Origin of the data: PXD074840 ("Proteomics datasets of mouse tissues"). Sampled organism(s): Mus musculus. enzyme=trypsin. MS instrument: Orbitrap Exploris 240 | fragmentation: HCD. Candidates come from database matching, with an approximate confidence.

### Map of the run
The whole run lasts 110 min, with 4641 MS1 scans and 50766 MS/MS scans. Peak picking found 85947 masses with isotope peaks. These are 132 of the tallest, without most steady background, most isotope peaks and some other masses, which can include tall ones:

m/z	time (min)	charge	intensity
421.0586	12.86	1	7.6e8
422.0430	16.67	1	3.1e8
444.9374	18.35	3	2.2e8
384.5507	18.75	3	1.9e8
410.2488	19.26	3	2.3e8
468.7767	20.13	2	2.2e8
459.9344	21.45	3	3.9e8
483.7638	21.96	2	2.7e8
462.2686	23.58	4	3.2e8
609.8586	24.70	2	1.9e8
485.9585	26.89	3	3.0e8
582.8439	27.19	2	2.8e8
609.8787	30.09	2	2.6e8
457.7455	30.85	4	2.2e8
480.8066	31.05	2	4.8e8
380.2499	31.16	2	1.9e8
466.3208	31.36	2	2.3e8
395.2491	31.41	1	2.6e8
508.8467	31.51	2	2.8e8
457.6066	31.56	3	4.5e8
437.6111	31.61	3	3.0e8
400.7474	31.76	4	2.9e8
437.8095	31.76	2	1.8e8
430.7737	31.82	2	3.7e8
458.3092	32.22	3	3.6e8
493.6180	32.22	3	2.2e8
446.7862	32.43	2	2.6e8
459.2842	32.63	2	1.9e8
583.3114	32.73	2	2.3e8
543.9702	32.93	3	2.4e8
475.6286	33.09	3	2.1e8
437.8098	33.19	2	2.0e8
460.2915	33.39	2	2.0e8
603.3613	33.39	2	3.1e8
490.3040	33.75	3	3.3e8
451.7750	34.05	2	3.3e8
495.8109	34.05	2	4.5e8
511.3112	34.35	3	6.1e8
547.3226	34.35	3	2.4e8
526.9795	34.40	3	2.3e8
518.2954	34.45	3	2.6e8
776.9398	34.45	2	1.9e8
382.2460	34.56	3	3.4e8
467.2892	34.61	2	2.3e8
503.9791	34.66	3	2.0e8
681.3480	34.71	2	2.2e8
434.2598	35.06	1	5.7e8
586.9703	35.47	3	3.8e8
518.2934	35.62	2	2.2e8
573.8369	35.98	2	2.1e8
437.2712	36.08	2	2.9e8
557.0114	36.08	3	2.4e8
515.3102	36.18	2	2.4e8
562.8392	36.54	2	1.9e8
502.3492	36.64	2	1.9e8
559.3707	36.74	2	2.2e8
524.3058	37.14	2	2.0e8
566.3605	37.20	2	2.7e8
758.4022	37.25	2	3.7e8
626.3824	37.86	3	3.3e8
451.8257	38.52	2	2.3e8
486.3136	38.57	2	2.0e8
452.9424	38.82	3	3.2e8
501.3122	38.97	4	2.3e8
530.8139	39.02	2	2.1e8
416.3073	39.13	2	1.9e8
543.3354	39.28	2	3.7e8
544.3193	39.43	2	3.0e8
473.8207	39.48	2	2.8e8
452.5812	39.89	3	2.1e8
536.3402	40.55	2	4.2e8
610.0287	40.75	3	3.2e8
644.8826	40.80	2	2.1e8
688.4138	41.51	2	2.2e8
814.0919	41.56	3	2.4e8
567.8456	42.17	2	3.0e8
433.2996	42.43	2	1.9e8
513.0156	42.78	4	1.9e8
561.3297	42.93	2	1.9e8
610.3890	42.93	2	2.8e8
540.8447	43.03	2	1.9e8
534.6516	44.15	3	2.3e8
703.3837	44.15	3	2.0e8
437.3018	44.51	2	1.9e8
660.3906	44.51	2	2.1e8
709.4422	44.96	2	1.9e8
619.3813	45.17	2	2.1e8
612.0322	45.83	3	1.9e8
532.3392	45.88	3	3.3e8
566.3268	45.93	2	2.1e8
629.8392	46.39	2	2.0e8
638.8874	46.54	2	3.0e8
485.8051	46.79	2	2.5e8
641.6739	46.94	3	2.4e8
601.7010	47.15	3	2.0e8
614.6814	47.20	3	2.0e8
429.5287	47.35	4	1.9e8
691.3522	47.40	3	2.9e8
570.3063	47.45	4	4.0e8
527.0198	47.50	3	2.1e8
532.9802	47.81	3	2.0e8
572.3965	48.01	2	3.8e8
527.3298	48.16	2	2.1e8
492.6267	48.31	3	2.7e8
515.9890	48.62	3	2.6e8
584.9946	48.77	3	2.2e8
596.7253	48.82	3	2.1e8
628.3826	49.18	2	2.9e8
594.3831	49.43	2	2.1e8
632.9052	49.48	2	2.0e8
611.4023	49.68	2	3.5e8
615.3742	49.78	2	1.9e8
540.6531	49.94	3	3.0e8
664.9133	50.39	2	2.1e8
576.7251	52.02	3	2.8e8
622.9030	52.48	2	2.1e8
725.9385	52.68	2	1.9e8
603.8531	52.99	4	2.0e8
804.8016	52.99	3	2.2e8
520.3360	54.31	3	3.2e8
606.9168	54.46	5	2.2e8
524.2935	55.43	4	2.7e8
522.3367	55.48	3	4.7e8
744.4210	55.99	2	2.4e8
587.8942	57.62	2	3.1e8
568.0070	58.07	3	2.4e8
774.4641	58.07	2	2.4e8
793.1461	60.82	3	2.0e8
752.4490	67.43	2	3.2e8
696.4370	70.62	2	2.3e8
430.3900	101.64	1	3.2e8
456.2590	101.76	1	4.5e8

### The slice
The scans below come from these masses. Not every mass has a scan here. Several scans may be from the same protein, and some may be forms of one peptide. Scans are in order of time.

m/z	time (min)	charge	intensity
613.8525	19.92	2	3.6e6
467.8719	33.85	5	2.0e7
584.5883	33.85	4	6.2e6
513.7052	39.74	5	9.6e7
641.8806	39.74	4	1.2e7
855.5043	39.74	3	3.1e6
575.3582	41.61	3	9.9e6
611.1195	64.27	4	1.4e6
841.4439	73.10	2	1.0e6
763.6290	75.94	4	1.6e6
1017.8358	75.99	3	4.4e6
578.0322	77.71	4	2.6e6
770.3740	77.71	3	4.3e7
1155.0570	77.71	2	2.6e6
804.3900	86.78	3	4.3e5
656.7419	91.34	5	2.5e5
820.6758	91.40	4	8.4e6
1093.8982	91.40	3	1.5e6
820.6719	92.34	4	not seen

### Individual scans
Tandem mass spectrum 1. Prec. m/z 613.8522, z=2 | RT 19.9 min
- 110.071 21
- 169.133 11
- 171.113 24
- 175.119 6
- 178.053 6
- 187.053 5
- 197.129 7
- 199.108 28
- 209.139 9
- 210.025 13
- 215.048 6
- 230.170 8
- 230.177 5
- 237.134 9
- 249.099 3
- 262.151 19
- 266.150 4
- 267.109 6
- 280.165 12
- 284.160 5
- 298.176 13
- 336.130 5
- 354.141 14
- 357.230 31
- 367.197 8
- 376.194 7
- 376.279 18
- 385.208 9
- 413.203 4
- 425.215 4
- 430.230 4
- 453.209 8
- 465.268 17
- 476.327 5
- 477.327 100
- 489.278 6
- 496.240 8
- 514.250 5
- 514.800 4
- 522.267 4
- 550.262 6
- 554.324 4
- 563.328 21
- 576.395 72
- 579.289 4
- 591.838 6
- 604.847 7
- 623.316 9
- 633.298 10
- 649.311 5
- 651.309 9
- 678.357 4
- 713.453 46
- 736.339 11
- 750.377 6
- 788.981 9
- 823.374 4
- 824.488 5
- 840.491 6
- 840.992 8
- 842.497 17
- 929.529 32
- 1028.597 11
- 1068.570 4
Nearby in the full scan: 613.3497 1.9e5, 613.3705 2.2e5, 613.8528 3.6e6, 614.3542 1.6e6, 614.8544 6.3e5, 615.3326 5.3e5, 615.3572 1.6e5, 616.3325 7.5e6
Fragment matches:
- y1, 376.279
- y2, 477.327
- y3, 576.395
- y4, 713.453
- y4^2, 357.230
- y5, 842.497
- y6, 929.529
- y6^2, 465.268
- y7, 1028.597
- y7^2, 514.800
- y8^2, 563.328
- b2, 199.108
- b3, 298.176
- b4, 385.208
- b5, 514.250
- b6, 651.309
- b7, 750.377
- y5-H2O, 824.488
- y8-H2O^2, 554.324
- b3-H2O, 280.165
- b4-H2O, 367.197
- b5-H2O, 496.240
- b6-H2O, 633.298
- a2, 171.113
- a6, 623.316
- prec-H2O^2, 604.847
- internal PV-CO, 169.133
- internal PV, 197.129
- internal HV-CO, 209.139
- internal HV, 237.134
- internal EH-H2O, 249.099
- internal PVS-H2O, 266.150
- internal EH, 267.109
- internal PVS, 284.160
- internal SEH-H2O, 336.130
- internal SEH, 354.141
- internal PVSE, 413.203
- internal VSEH, 453.209
- internal PVSEH, 550.262
- imm. H, 110.071
- tag ion, 230.170
Candidate peptides:
  TPVSEHVTK[TMT6plex]: 99%
Source protein: Albumin (Alb, P07724)

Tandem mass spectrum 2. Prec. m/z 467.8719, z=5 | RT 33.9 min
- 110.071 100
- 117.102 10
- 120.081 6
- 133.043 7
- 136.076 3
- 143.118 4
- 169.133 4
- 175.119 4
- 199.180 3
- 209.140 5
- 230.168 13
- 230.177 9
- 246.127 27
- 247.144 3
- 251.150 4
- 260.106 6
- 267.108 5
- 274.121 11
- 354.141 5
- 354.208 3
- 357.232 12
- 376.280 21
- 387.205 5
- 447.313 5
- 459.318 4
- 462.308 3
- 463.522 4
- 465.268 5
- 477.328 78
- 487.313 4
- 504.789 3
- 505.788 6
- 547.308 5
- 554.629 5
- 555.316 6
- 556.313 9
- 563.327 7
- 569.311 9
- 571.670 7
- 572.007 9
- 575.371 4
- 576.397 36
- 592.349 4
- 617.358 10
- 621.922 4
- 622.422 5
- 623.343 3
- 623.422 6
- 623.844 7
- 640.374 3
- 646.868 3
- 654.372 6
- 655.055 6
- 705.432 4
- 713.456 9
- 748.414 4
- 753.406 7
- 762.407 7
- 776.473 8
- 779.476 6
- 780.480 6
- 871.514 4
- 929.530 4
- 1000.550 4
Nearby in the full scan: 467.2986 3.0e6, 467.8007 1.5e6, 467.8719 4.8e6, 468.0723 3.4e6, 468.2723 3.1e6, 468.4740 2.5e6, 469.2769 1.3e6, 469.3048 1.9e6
Against scan 1, this peptide measures about 1108.63 Da heavier. Recurring here: scan 1's y1, y2, y3, y4, y4^2, y6, y6^2 and y8^2.
Fragment matches:
- y1, 376.280
- y2, 477.328
- y3, 576.397
- y4, 713.456
- y4^2, 357.232
- y6, 929.530
- y6^2, 465.268
- y8^2, 563.327
- y11^3, 571.670
- y12^3, 617.358
- y13^3, 655.055
- b2, 260.106
- b5, 623.343
- b7^2, 555.316
- b9^2, 654.372
- y2-H2O, 459.318
- y7-H2O^2, 505.788
- internal C[Carbamidomethyl]L-CO, 246.127
- internal LH, 251.150
- internal HE, 267.108
- internal C[Carbamidomethyl]L, 274.121
- internal SEH, 354.141
- internal C[Carbamidomethyl]LL, 387.205
- internal EK[TMT6plex], 487.313
- imm. H, 110.071
- imm. C(cam), 133.043
- y11^3 M+1, 572.007
Candidate peptides:
  VC[Carbamidomethyl]LLHEK[TMT6plex]TPVSEHVTK[TMT6plex]: 99%
Source protein: Albumin (Alb, P07724)

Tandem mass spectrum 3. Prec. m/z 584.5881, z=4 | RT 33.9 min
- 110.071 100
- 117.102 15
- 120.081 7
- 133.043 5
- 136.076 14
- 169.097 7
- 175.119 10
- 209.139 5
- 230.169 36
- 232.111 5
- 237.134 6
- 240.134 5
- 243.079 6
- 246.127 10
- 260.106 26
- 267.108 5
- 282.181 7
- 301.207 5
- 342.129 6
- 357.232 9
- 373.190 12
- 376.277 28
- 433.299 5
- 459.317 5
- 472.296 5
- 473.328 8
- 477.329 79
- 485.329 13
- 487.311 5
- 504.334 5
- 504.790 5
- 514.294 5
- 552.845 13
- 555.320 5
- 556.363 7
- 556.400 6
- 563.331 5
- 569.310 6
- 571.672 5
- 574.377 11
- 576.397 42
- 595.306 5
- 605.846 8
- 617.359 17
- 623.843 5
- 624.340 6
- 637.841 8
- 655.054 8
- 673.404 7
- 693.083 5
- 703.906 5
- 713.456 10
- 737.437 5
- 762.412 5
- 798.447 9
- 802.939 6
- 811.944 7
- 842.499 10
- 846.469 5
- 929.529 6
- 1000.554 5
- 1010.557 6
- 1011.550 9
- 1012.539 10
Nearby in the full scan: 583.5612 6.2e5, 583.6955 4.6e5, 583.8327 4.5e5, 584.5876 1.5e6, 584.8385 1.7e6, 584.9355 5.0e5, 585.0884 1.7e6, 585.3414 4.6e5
The same neutral mass as scan 2, at another charge and at about the same time. Recurring here: scan 2's y3, y4, y4^2, y6, y8^2, y11^3, y12^3 and y13^3.
Fragment matches:
- y1, 376.277
- y2, 477.329
- y3, 576.397
- y4, 713.456
- y4^2, 357.232
- y5, 842.499
- y6, 929.529
- y8^2, 563.331
- y11^3, 571.672
- y12^3, 617.359
- y13^3, 655.054
- b2, 260.106
- b3, 373.190
- b7^2, 555.320
- b8^2, 605.846
- b10^2, 703.906
- b12^2, 811.944
- y2-H2O, 459.317
- b12-H2O^2, 802.939
- a2, 232.111
- internal HV-CO, 209.139
- internal HV, 237.134
- internal HE, 267.108
- internal EK[TMT6plex], 487.311
- imm. H, 110.071
- imm. C(cam), 133.043
- tag ion, 230.169
Candidate peptides:
  VC[Carbamidomethyl]LLHEK[TMT6plex]TPVSEHVTK[TMT6plex]: 99%
Source protein: Albumin (Alb, P07724)

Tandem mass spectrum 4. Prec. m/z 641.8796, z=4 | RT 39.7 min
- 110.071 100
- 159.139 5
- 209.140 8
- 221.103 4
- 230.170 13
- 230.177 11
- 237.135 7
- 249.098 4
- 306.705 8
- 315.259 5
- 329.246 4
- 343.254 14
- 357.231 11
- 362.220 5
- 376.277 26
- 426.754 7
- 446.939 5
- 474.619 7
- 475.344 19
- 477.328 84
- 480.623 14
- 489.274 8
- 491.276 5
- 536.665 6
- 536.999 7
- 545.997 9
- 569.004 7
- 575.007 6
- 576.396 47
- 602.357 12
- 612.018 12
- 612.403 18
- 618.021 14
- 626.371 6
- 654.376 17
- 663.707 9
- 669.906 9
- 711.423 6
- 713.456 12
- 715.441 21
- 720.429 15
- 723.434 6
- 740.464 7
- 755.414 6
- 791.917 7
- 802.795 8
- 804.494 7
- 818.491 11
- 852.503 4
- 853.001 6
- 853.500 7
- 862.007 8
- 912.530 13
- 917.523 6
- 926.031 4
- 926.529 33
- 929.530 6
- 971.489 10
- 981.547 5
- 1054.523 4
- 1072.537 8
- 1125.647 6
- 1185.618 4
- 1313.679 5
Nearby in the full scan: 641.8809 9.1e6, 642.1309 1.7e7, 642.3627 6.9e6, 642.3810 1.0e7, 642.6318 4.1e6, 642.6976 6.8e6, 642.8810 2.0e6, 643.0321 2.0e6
Compared with scan 3, the neutral mass is about 229.17 Da heavier. Shared peaks include that scan's y1, y2, y3, y4, y4^2 and y6. Moved by the same mass, divided by the ion's charge: scan 3's b2 to 489.274, b3 to 602.357, b7^2 to 669.906, b8^2 to 720.429, b10^2 to 818.491.
Fragment matches:
- y1, 376.277
- y2, 477.328
- y3, 576.396
- y4, 713.456
- y4^2, 357.231
- y6, 929.530
- y8, 1125.647
- b2, 489.274
- b3, 602.357
- b4, 715.441
- b5, 852.503
- b5^2, 426.754
- b6, 981.547
- b6^2, 491.276
- b7^2, 669.906
- b7^3, 446.939
- b8^2, 720.429
- b8^3, 480.623
- b10^2, 818.491
- b10^3, 545.997
- b11^2, 862.007
- b11^3, 575.007
- b12^2, 926.529
- b12^3, 618.021
- b13^3, 663.707
- b8-H2O^2, 711.423
- b11-H2O^2, 853.001
- b11-NH3^2, 853.500
- b12-H2O^2, 917.523
- internal HV-CO, 209.140
- internal HV, 237.135
- imm. H, 110.071
- tag ion, 230.170
Candidate peptides:
  [TMT6plex]-VC[Carbamidomethyl]LLHEK[TMT6plex]TPVSEHVTK[TMT6plex]: 90%
Source protein: Albumin (Alb, P07724)
Apparently also in the isolation window: [TMT6plex]-IPGEETDTIQHVK[TMT6plex], 3+, precursor 642.36. Ions: y2 475.344, y3 612.403, b4 626.371, y4 740.464, b5 755.414, b7 971.489, b8 1072.537, b10 1313.679

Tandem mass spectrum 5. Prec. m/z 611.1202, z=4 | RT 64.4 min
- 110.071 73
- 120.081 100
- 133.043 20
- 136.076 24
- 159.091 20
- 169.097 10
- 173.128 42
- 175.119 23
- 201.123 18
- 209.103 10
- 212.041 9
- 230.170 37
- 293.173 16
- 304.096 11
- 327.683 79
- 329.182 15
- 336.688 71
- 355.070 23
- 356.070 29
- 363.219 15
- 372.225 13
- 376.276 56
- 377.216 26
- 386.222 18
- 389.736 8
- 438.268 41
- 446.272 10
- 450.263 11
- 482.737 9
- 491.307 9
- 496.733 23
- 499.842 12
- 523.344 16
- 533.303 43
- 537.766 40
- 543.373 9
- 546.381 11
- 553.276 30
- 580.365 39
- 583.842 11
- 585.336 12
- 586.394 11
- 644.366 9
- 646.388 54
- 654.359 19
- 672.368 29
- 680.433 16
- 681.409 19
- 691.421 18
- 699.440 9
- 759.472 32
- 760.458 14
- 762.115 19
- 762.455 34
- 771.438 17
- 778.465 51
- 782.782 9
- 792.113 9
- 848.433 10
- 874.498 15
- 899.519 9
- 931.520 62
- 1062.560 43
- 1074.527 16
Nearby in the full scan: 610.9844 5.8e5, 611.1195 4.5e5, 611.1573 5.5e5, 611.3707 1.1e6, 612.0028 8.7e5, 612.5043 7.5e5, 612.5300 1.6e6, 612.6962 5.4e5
Fragment matches:
- y1, 175.119
- y16^3, 681.409
- b6^2, 499.842
- imm. F, 120.081
- imm. C(cam), 133.043
- tag ion, 230.170
Candidate peptides:
  [TMT6plex]-AVALGK[TMT6plex]PILC[Carbamidomethyl]LFRPQSGR: 60%
Source protein: 5-hydroxymethyl-dUMP N-hydrolase (Dnph1, Q80VJ3), if the peptide is right

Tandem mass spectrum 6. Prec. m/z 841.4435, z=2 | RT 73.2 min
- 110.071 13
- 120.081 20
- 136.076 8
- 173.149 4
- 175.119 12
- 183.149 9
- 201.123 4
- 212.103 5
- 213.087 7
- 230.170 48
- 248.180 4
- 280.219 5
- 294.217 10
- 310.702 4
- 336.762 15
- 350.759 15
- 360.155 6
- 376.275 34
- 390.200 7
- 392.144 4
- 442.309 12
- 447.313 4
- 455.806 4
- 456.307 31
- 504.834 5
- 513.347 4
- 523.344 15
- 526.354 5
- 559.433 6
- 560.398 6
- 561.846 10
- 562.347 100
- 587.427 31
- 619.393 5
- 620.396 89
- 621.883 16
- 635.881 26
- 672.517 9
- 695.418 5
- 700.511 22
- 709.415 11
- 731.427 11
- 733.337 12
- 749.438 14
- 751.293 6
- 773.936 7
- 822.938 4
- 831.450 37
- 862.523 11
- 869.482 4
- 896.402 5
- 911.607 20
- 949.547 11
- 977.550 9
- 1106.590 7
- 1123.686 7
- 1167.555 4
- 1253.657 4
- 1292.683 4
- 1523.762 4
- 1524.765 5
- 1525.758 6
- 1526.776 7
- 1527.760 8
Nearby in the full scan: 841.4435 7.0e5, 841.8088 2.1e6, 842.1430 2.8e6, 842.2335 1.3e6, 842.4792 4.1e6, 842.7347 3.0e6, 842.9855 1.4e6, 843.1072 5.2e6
Fragment matches:
- y1, 175.119
- y8, 949.547
- y11, 1292.683
- b1, 390.200
- b4, 733.337
- b5, 896.402
- b8, 1167.555
- imm. Y, 136.076
- tag ion, 230.170
Candidate peptides:
  [TMT6plex]-C[Carbamidomethyl]VEDYLSAILNR: 55%
Source protein: Albumin (Alb, P07724), if the peptide is right

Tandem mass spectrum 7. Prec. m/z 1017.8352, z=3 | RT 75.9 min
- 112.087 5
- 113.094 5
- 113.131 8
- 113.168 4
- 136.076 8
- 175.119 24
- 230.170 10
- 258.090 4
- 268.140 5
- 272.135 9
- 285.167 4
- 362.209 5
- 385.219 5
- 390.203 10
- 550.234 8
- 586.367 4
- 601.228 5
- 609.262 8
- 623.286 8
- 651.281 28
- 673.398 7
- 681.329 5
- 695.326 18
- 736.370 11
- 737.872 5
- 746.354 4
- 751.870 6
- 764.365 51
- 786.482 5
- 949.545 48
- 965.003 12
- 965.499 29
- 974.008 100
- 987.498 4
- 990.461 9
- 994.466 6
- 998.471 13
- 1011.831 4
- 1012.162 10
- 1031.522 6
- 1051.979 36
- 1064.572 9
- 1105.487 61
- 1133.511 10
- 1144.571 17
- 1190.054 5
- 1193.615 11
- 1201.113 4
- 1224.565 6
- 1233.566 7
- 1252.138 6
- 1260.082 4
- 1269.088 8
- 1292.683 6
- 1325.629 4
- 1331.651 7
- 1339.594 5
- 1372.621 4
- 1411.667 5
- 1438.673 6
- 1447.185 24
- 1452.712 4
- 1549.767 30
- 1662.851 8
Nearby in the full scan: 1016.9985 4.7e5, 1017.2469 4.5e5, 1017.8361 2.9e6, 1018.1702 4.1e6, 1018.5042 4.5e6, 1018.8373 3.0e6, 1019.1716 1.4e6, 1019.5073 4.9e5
Fragment matches:
- y1, 175.119
- y5, 586.367
- y6, 673.398
- y7, 786.482
- y8, 949.545
- y9, 1064.572
- y10, 1193.615
- y11, 1292.683
- y12, 1452.712
- y13, 1549.767
- y14, 1662.851
- y16^2, 974.008
- y17^2, 1031.522
- y19^2, 1144.571
- y20^2, 1201.113
- y22^2, 1331.651
- b1, 390.203
- b2, 550.234
- b3, 651.281
- b4, 764.365
- b6, 990.461
- b7, 1105.487
- b9^2, 695.326
- b10^2, 751.870
- b14^2, 994.466
- b15^2, 1051.979
- b16^2, 1133.511
- b17^2, 1190.054
- b19^2, 1269.088
- b20^2, 1325.629
- y2-NH3, 272.135
- y3-NH3, 385.219
- y16-H2O^2, 965.003
- y16-NH3^2, 965.499
- b4-H2O, 746.354
- b9-NH3, 1372.621
- b18-H2O^2, 1224.565
- b19-H2O^2, 1260.082
- a1, 362.209
- a3, 623.286
- a4, 736.370
- prec-H2O^3, 1011.831
- prec-NH3^3, 1012.162
- internal PC[Carbamidomethyl], 258.090
- internal QR, 285.167
- internal PC[Carbamidomethyl]VED, 601.228
- imm. R-NH3, 112.087
- imm. Y, 136.076
- tag ion, 230.170
Candidate peptides:
  [TMT6plex]-C[Carbamidomethyl]C[Carbamidomethyl]TLPEDQRLPC[Carbamidomethyl]VEDYLSAILNR: 99%
Source protein: Albumin (Alb, P07724)

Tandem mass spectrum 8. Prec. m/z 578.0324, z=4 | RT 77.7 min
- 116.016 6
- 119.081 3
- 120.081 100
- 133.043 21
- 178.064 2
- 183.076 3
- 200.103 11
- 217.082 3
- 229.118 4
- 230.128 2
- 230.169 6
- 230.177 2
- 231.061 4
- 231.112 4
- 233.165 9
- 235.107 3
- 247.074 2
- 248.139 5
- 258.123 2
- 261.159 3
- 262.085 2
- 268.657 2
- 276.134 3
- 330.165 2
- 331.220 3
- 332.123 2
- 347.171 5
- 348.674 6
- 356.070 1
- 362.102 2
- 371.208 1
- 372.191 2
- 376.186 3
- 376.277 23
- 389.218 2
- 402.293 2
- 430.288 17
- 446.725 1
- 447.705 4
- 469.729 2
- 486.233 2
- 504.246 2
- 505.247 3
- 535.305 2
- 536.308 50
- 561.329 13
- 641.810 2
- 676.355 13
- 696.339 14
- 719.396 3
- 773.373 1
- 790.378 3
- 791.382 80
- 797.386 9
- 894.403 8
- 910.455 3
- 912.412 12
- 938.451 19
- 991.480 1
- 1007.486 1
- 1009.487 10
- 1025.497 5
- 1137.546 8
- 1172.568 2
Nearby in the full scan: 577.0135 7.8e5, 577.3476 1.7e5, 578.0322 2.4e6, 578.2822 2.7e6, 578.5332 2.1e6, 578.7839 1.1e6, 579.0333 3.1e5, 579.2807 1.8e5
Fragment matches:
- y1, 376.277
- y2, 536.308
- y2^2, 268.657
- y3, 696.339
- y3^2, 348.674
- y4, 797.386
- y5, 912.412
- y6, 1025.497
- y7, 1172.568
- b1, 331.220
- b2, 430.288
- b3, 561.329
- b4, 676.355
- b5, 791.382
- b6, 938.451
- b7, 1009.487
- b8, 1137.546
- y5-H2O, 894.403
- y5-H2O^2, 447.705
- y6-H2O, 1007.486
- y6-H2O^2, 504.246
- y8-H2O^2, 641.810
- b5-H2O, 773.373
- b7-H2O, 991.480
- a2, 402.293
- a6, 910.455
- internal AQ, 200.103
- internal DT, 217.082
- internal LD, 229.118
- internal DD, 231.061
- internal FL-CO, 233.165
- internal MD, 247.074
- internal QF-CO, 248.139
- internal FL, 261.159
- internal TC[Carbamidomethyl], 262.085
- internal QF, 276.134
- internal LDT, 330.165
- internal FAQ, 347.171
- internal MDD, 362.102
- internal FLD, 376.186
- internal QFL, 389.218
- imm. F, 120.081
- imm. C(cam), 133.043
- tag ion, 230.169
Candidate peptides:
  [TMT6plex]-TVMDDFAQFLDTC[Carbamidomethyl]C[Carbamidomethyl]K[TMT6plex]: 99%
Source protein: Albumin (Alb, P07724)

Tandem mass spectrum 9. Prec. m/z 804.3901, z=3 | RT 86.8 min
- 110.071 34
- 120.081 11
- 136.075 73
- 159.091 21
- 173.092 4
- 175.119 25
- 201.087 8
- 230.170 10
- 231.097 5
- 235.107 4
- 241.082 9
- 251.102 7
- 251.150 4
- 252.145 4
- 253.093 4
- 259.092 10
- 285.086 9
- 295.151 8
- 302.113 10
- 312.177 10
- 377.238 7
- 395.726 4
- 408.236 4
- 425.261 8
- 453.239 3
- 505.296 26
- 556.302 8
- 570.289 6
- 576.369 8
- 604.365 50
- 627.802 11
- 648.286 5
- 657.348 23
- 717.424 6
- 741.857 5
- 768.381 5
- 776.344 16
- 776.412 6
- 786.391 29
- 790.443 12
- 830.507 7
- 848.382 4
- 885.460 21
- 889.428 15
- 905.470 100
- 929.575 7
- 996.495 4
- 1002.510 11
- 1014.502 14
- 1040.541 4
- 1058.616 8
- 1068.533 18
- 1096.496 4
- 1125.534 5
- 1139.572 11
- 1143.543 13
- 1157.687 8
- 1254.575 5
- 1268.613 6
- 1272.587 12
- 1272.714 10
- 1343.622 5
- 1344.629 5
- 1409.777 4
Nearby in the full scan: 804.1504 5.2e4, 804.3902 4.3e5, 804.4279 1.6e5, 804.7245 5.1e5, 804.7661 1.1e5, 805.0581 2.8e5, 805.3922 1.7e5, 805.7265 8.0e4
Fragment matches:
- y1, 175.119
- y2, 312.177
- y3, 425.261
- y4, 556.302
- y5, 657.348
- y6, 786.391
- y7, 885.460
- y8, 1014.502
- y9, 1143.543
- y10, 1272.587
- y11, 1343.622
- b1, 377.238
- b2, 505.296
- b3, 604.365
- b4, 790.443
- b5, 905.470
- b6, 1068.533
- b7, 1139.572
- b8, 1268.613
- y2-NH3, 295.151
- y3-NH3, 408.236
- y6-H2O, 768.381
- y8-H2O, 996.495
- y9-H2O, 1125.534
- y10-H2O, 1254.575
- a3, 576.369
- a6, 1040.541
- internal AE-CO, 173.092
- internal AE, 201.087
- internal ET, 231.097
- internal YA, 235.107
- internal EE-H2O, 241.082
- internal LH, 251.150
- internal EE, 259.092
- internal WD, 302.113
- imm. H, 110.071
- imm. F, 120.081
- imm. Y, 136.075
- imm. W, 159.091
- tag ion, 230.170
- y11 M+1, 1344.629
Candidate peptides:
  [TMT6plex]-FQVWDYAEEEVETMLHR: 99%
Source protein: 5-hydroxymethyl-dUMP N-hydrolase (Dnph1, Q80VJ3)

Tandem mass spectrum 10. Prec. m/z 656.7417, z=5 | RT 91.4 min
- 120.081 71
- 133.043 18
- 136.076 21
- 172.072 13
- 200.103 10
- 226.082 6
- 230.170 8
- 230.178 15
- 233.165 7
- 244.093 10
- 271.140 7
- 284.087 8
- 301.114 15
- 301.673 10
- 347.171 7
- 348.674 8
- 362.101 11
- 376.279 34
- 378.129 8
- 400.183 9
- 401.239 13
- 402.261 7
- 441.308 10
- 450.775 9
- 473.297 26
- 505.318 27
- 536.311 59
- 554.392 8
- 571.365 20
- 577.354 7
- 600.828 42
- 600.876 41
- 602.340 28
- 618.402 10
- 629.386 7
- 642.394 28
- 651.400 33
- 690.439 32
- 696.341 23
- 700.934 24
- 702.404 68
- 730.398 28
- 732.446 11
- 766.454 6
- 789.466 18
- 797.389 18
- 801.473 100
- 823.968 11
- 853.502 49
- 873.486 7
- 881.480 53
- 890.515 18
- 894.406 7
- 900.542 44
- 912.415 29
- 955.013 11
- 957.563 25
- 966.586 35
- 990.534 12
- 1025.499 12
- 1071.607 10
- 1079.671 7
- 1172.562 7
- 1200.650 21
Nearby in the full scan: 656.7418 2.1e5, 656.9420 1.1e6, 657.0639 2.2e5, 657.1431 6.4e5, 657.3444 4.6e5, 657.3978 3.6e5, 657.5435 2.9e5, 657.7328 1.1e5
Compared with scan 8, this peptide measures about 970.57 Da heavier. Shared peaks include scan 8's y1, y2, y3, y3^2, y4, y5, y6 and y7.
Fragment matches:
- y1, 376.279
- y2, 536.311
- y3, 696.341
- y3^2, 348.674
- y4, 797.389
- y5, 912.415
- y6, 1025.499
- y7, 1172.562
- b2, 402.261
- b3, 473.297
- b4, 602.340
- b5, 730.398
- b7^2, 600.876
- b8^2, 651.400
- b9^2, 700.934
- b10^2, 766.454
- b11^2, 823.968
- b12^2, 881.480
- b13^2, 955.013
- b14^2, 990.534
- y5-H2O, 894.406
- b8-H2O^2, 642.394
- a5, 702.404
- internal AQ, 200.103
- internal FAQ, 347.171
- internal MDD, 362.101
- internal DDF, 378.129
- imm. F, 120.081
- imm. C(cam), 133.043
- tag ion, 230.170
Candidate peptides:
  [TMT6plex]-ATAEQLK[TMT6plex]TVMDDFAQFLDTC[Carbamidomethyl]C[Carbamidomethyl]K[TMT6plex]: 99%
Source protein: Albumin (Alb, P07724)
Apparently also in the isolation window: [TMT6plex]-LSFLYLITGNLEK[TMT6plex], 3+, precursor 657.06. Ions: y2 505.318, b3 577.354, y3 618.402, b4 690.439, y4 732.446, y5 789.466, b5 853.502, y6 890.515, b6 966.586, b7 1079.671

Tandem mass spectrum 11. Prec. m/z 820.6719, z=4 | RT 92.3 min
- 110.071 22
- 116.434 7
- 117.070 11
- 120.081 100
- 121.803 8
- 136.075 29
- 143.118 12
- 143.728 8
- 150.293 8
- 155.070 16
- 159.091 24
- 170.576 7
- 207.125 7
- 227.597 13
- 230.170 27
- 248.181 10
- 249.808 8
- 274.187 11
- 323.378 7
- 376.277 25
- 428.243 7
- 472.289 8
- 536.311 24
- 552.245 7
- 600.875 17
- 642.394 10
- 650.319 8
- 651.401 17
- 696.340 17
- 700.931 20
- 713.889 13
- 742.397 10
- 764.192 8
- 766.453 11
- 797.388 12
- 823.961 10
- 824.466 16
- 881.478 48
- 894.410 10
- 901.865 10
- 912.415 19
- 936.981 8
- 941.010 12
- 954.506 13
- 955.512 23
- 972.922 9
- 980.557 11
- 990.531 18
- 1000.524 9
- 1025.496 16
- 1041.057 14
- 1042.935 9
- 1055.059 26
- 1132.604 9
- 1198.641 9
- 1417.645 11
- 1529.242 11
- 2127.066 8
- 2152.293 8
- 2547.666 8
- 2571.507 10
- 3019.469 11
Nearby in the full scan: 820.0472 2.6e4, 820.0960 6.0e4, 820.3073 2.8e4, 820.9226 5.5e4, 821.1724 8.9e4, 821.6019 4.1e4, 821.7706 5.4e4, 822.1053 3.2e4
The same neutral mass as scan 10, in a different charge state. Shared peaks include that scan's b12^2, b14^2, y1, y2, y3, y4, y5 and y6.
Fragment matches:
- y1, 376.277
- y2, 536.311
- y3, 696.340
- y4, 797.388
- y5, 912.415
- y6, 1025.496
- b7^2, 600.875
- b8^2, 651.401
- b9^2, 700.931
- b10^2, 766.453
- b11^2, 823.961
- b12^2, 881.478
- b14^2, 990.531
- y5-H2O, 894.410
- b8-H2O^2, 642.394
- imm. F, 120.081
- tag ion, 230.170
- b11^2 M+1, 824.466
Candidate peptides:
  [TMT6plex]-ATAEQLK[TMT6plex]TVMDDFAQFLDTC[Carbamidomethyl]C[Carbamidomethyl]K[TMT6plex]: 99%
Source protein: Albumin (Alb, P07724)

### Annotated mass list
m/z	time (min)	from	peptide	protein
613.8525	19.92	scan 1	TPVSEHVTK[TMT6plex]	Alb
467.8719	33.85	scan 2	VC[Carbamidomethyl]LLHEK[TMT6plex]TPVSEHVTK[TMT6plex]	Alb
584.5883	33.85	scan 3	VC[Carbamidomethyl]LLHEK[TMT6plex]TPVSEHVTK[TMT6plex]	Alb
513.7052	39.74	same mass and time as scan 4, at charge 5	[TMT6plex]-VC[Carbamidomethyl]LLHEK[TMT6plex]TPVSEHVTK[TMT6plex]	Alb
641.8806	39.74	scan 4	[TMT6plex]-VC[Carbamidomethyl]LLHEK[TMT6plex]TPVSEHVTK[TMT6plex]	Alb
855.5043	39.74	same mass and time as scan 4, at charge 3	[TMT6plex]-VC[Carbamidomethyl]LLHEK[TMT6plex]TPVSEHVTK[TMT6plex]	Alb
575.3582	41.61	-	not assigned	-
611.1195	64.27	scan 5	[TMT6plex]-AVALGK[TMT6plex]PILC[Carbamidomethyl]LFRPQSGR (uncertain)	Dnph1, if the peptide is right
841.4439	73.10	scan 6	[TMT6plex]-C[Carbamidomethyl]VEDYLSAILNR (uncertain)	Alb, if the peptide is right
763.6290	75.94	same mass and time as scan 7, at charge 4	[TMT6plex]-C[Carbamidomethyl]C[Carbamidomethyl]TLPEDQRLPC[Carbamidomethyl]VEDYLSAILNR	Alb
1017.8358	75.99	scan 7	[TMT6plex]-C[Carbamidomethyl]C[Carbamidomethyl]TLPEDQRLPC[Carbamidomethyl]VEDYLSAILNR	Alb
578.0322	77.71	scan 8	[TMT6plex]-TVMDDFAQFLDTC[Carbamidomethyl]C[Carbamidomethyl]K[TMT6plex]	Alb
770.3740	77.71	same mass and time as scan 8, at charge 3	[TMT6plex]-TVMDDFAQFLDTC[Carbamidomethyl]C[Carbamidomethyl]K[TMT6plex]	Alb
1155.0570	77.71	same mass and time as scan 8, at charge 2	[TMT6plex]-TVMDDFAQFLDTC[Carbamidomethyl]C[Carbamidomethyl]K[TMT6plex]	Alb
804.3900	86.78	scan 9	[TMT6plex]-FQVWDYAEEEVETMLHR	Dnph1
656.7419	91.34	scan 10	[TMT6plex]-ATAEQLK[TMT6plex]TVMDDFAQFLDTC[Carbamidomethyl]C[Carbamidomethyl]K[TMT6plex]	Alb
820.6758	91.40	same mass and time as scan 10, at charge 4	[TMT6plex]-ATAEQLK[TMT6plex]TVMDDFAQFLDTC[Carbamidomethyl]C[Carbamidomethyl]K[TMT6plex]	Alb
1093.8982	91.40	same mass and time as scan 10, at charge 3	[TMT6plex]-ATAEQLK[TMT6plex]TVMDDFAQFLDTC[Carbamidomethyl]C[Carbamidomethyl]K[TMT6plex]	Alb
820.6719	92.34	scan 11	[TMT6plex]-ATAEQLK[TMT6plex]TVMDDFAQFLDTC[Carbamidomethyl]C[Carbamidomethyl]K[TMT6plex]	Alb

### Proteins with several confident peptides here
- Scans 1, 2, 3, 4, 7, 8, 10 and 11: 5 peptides of Albumin (Alb, P07724). These scans cover residues 461-499 and 563-584 of its 608 residues. Scan 6 may belong here too.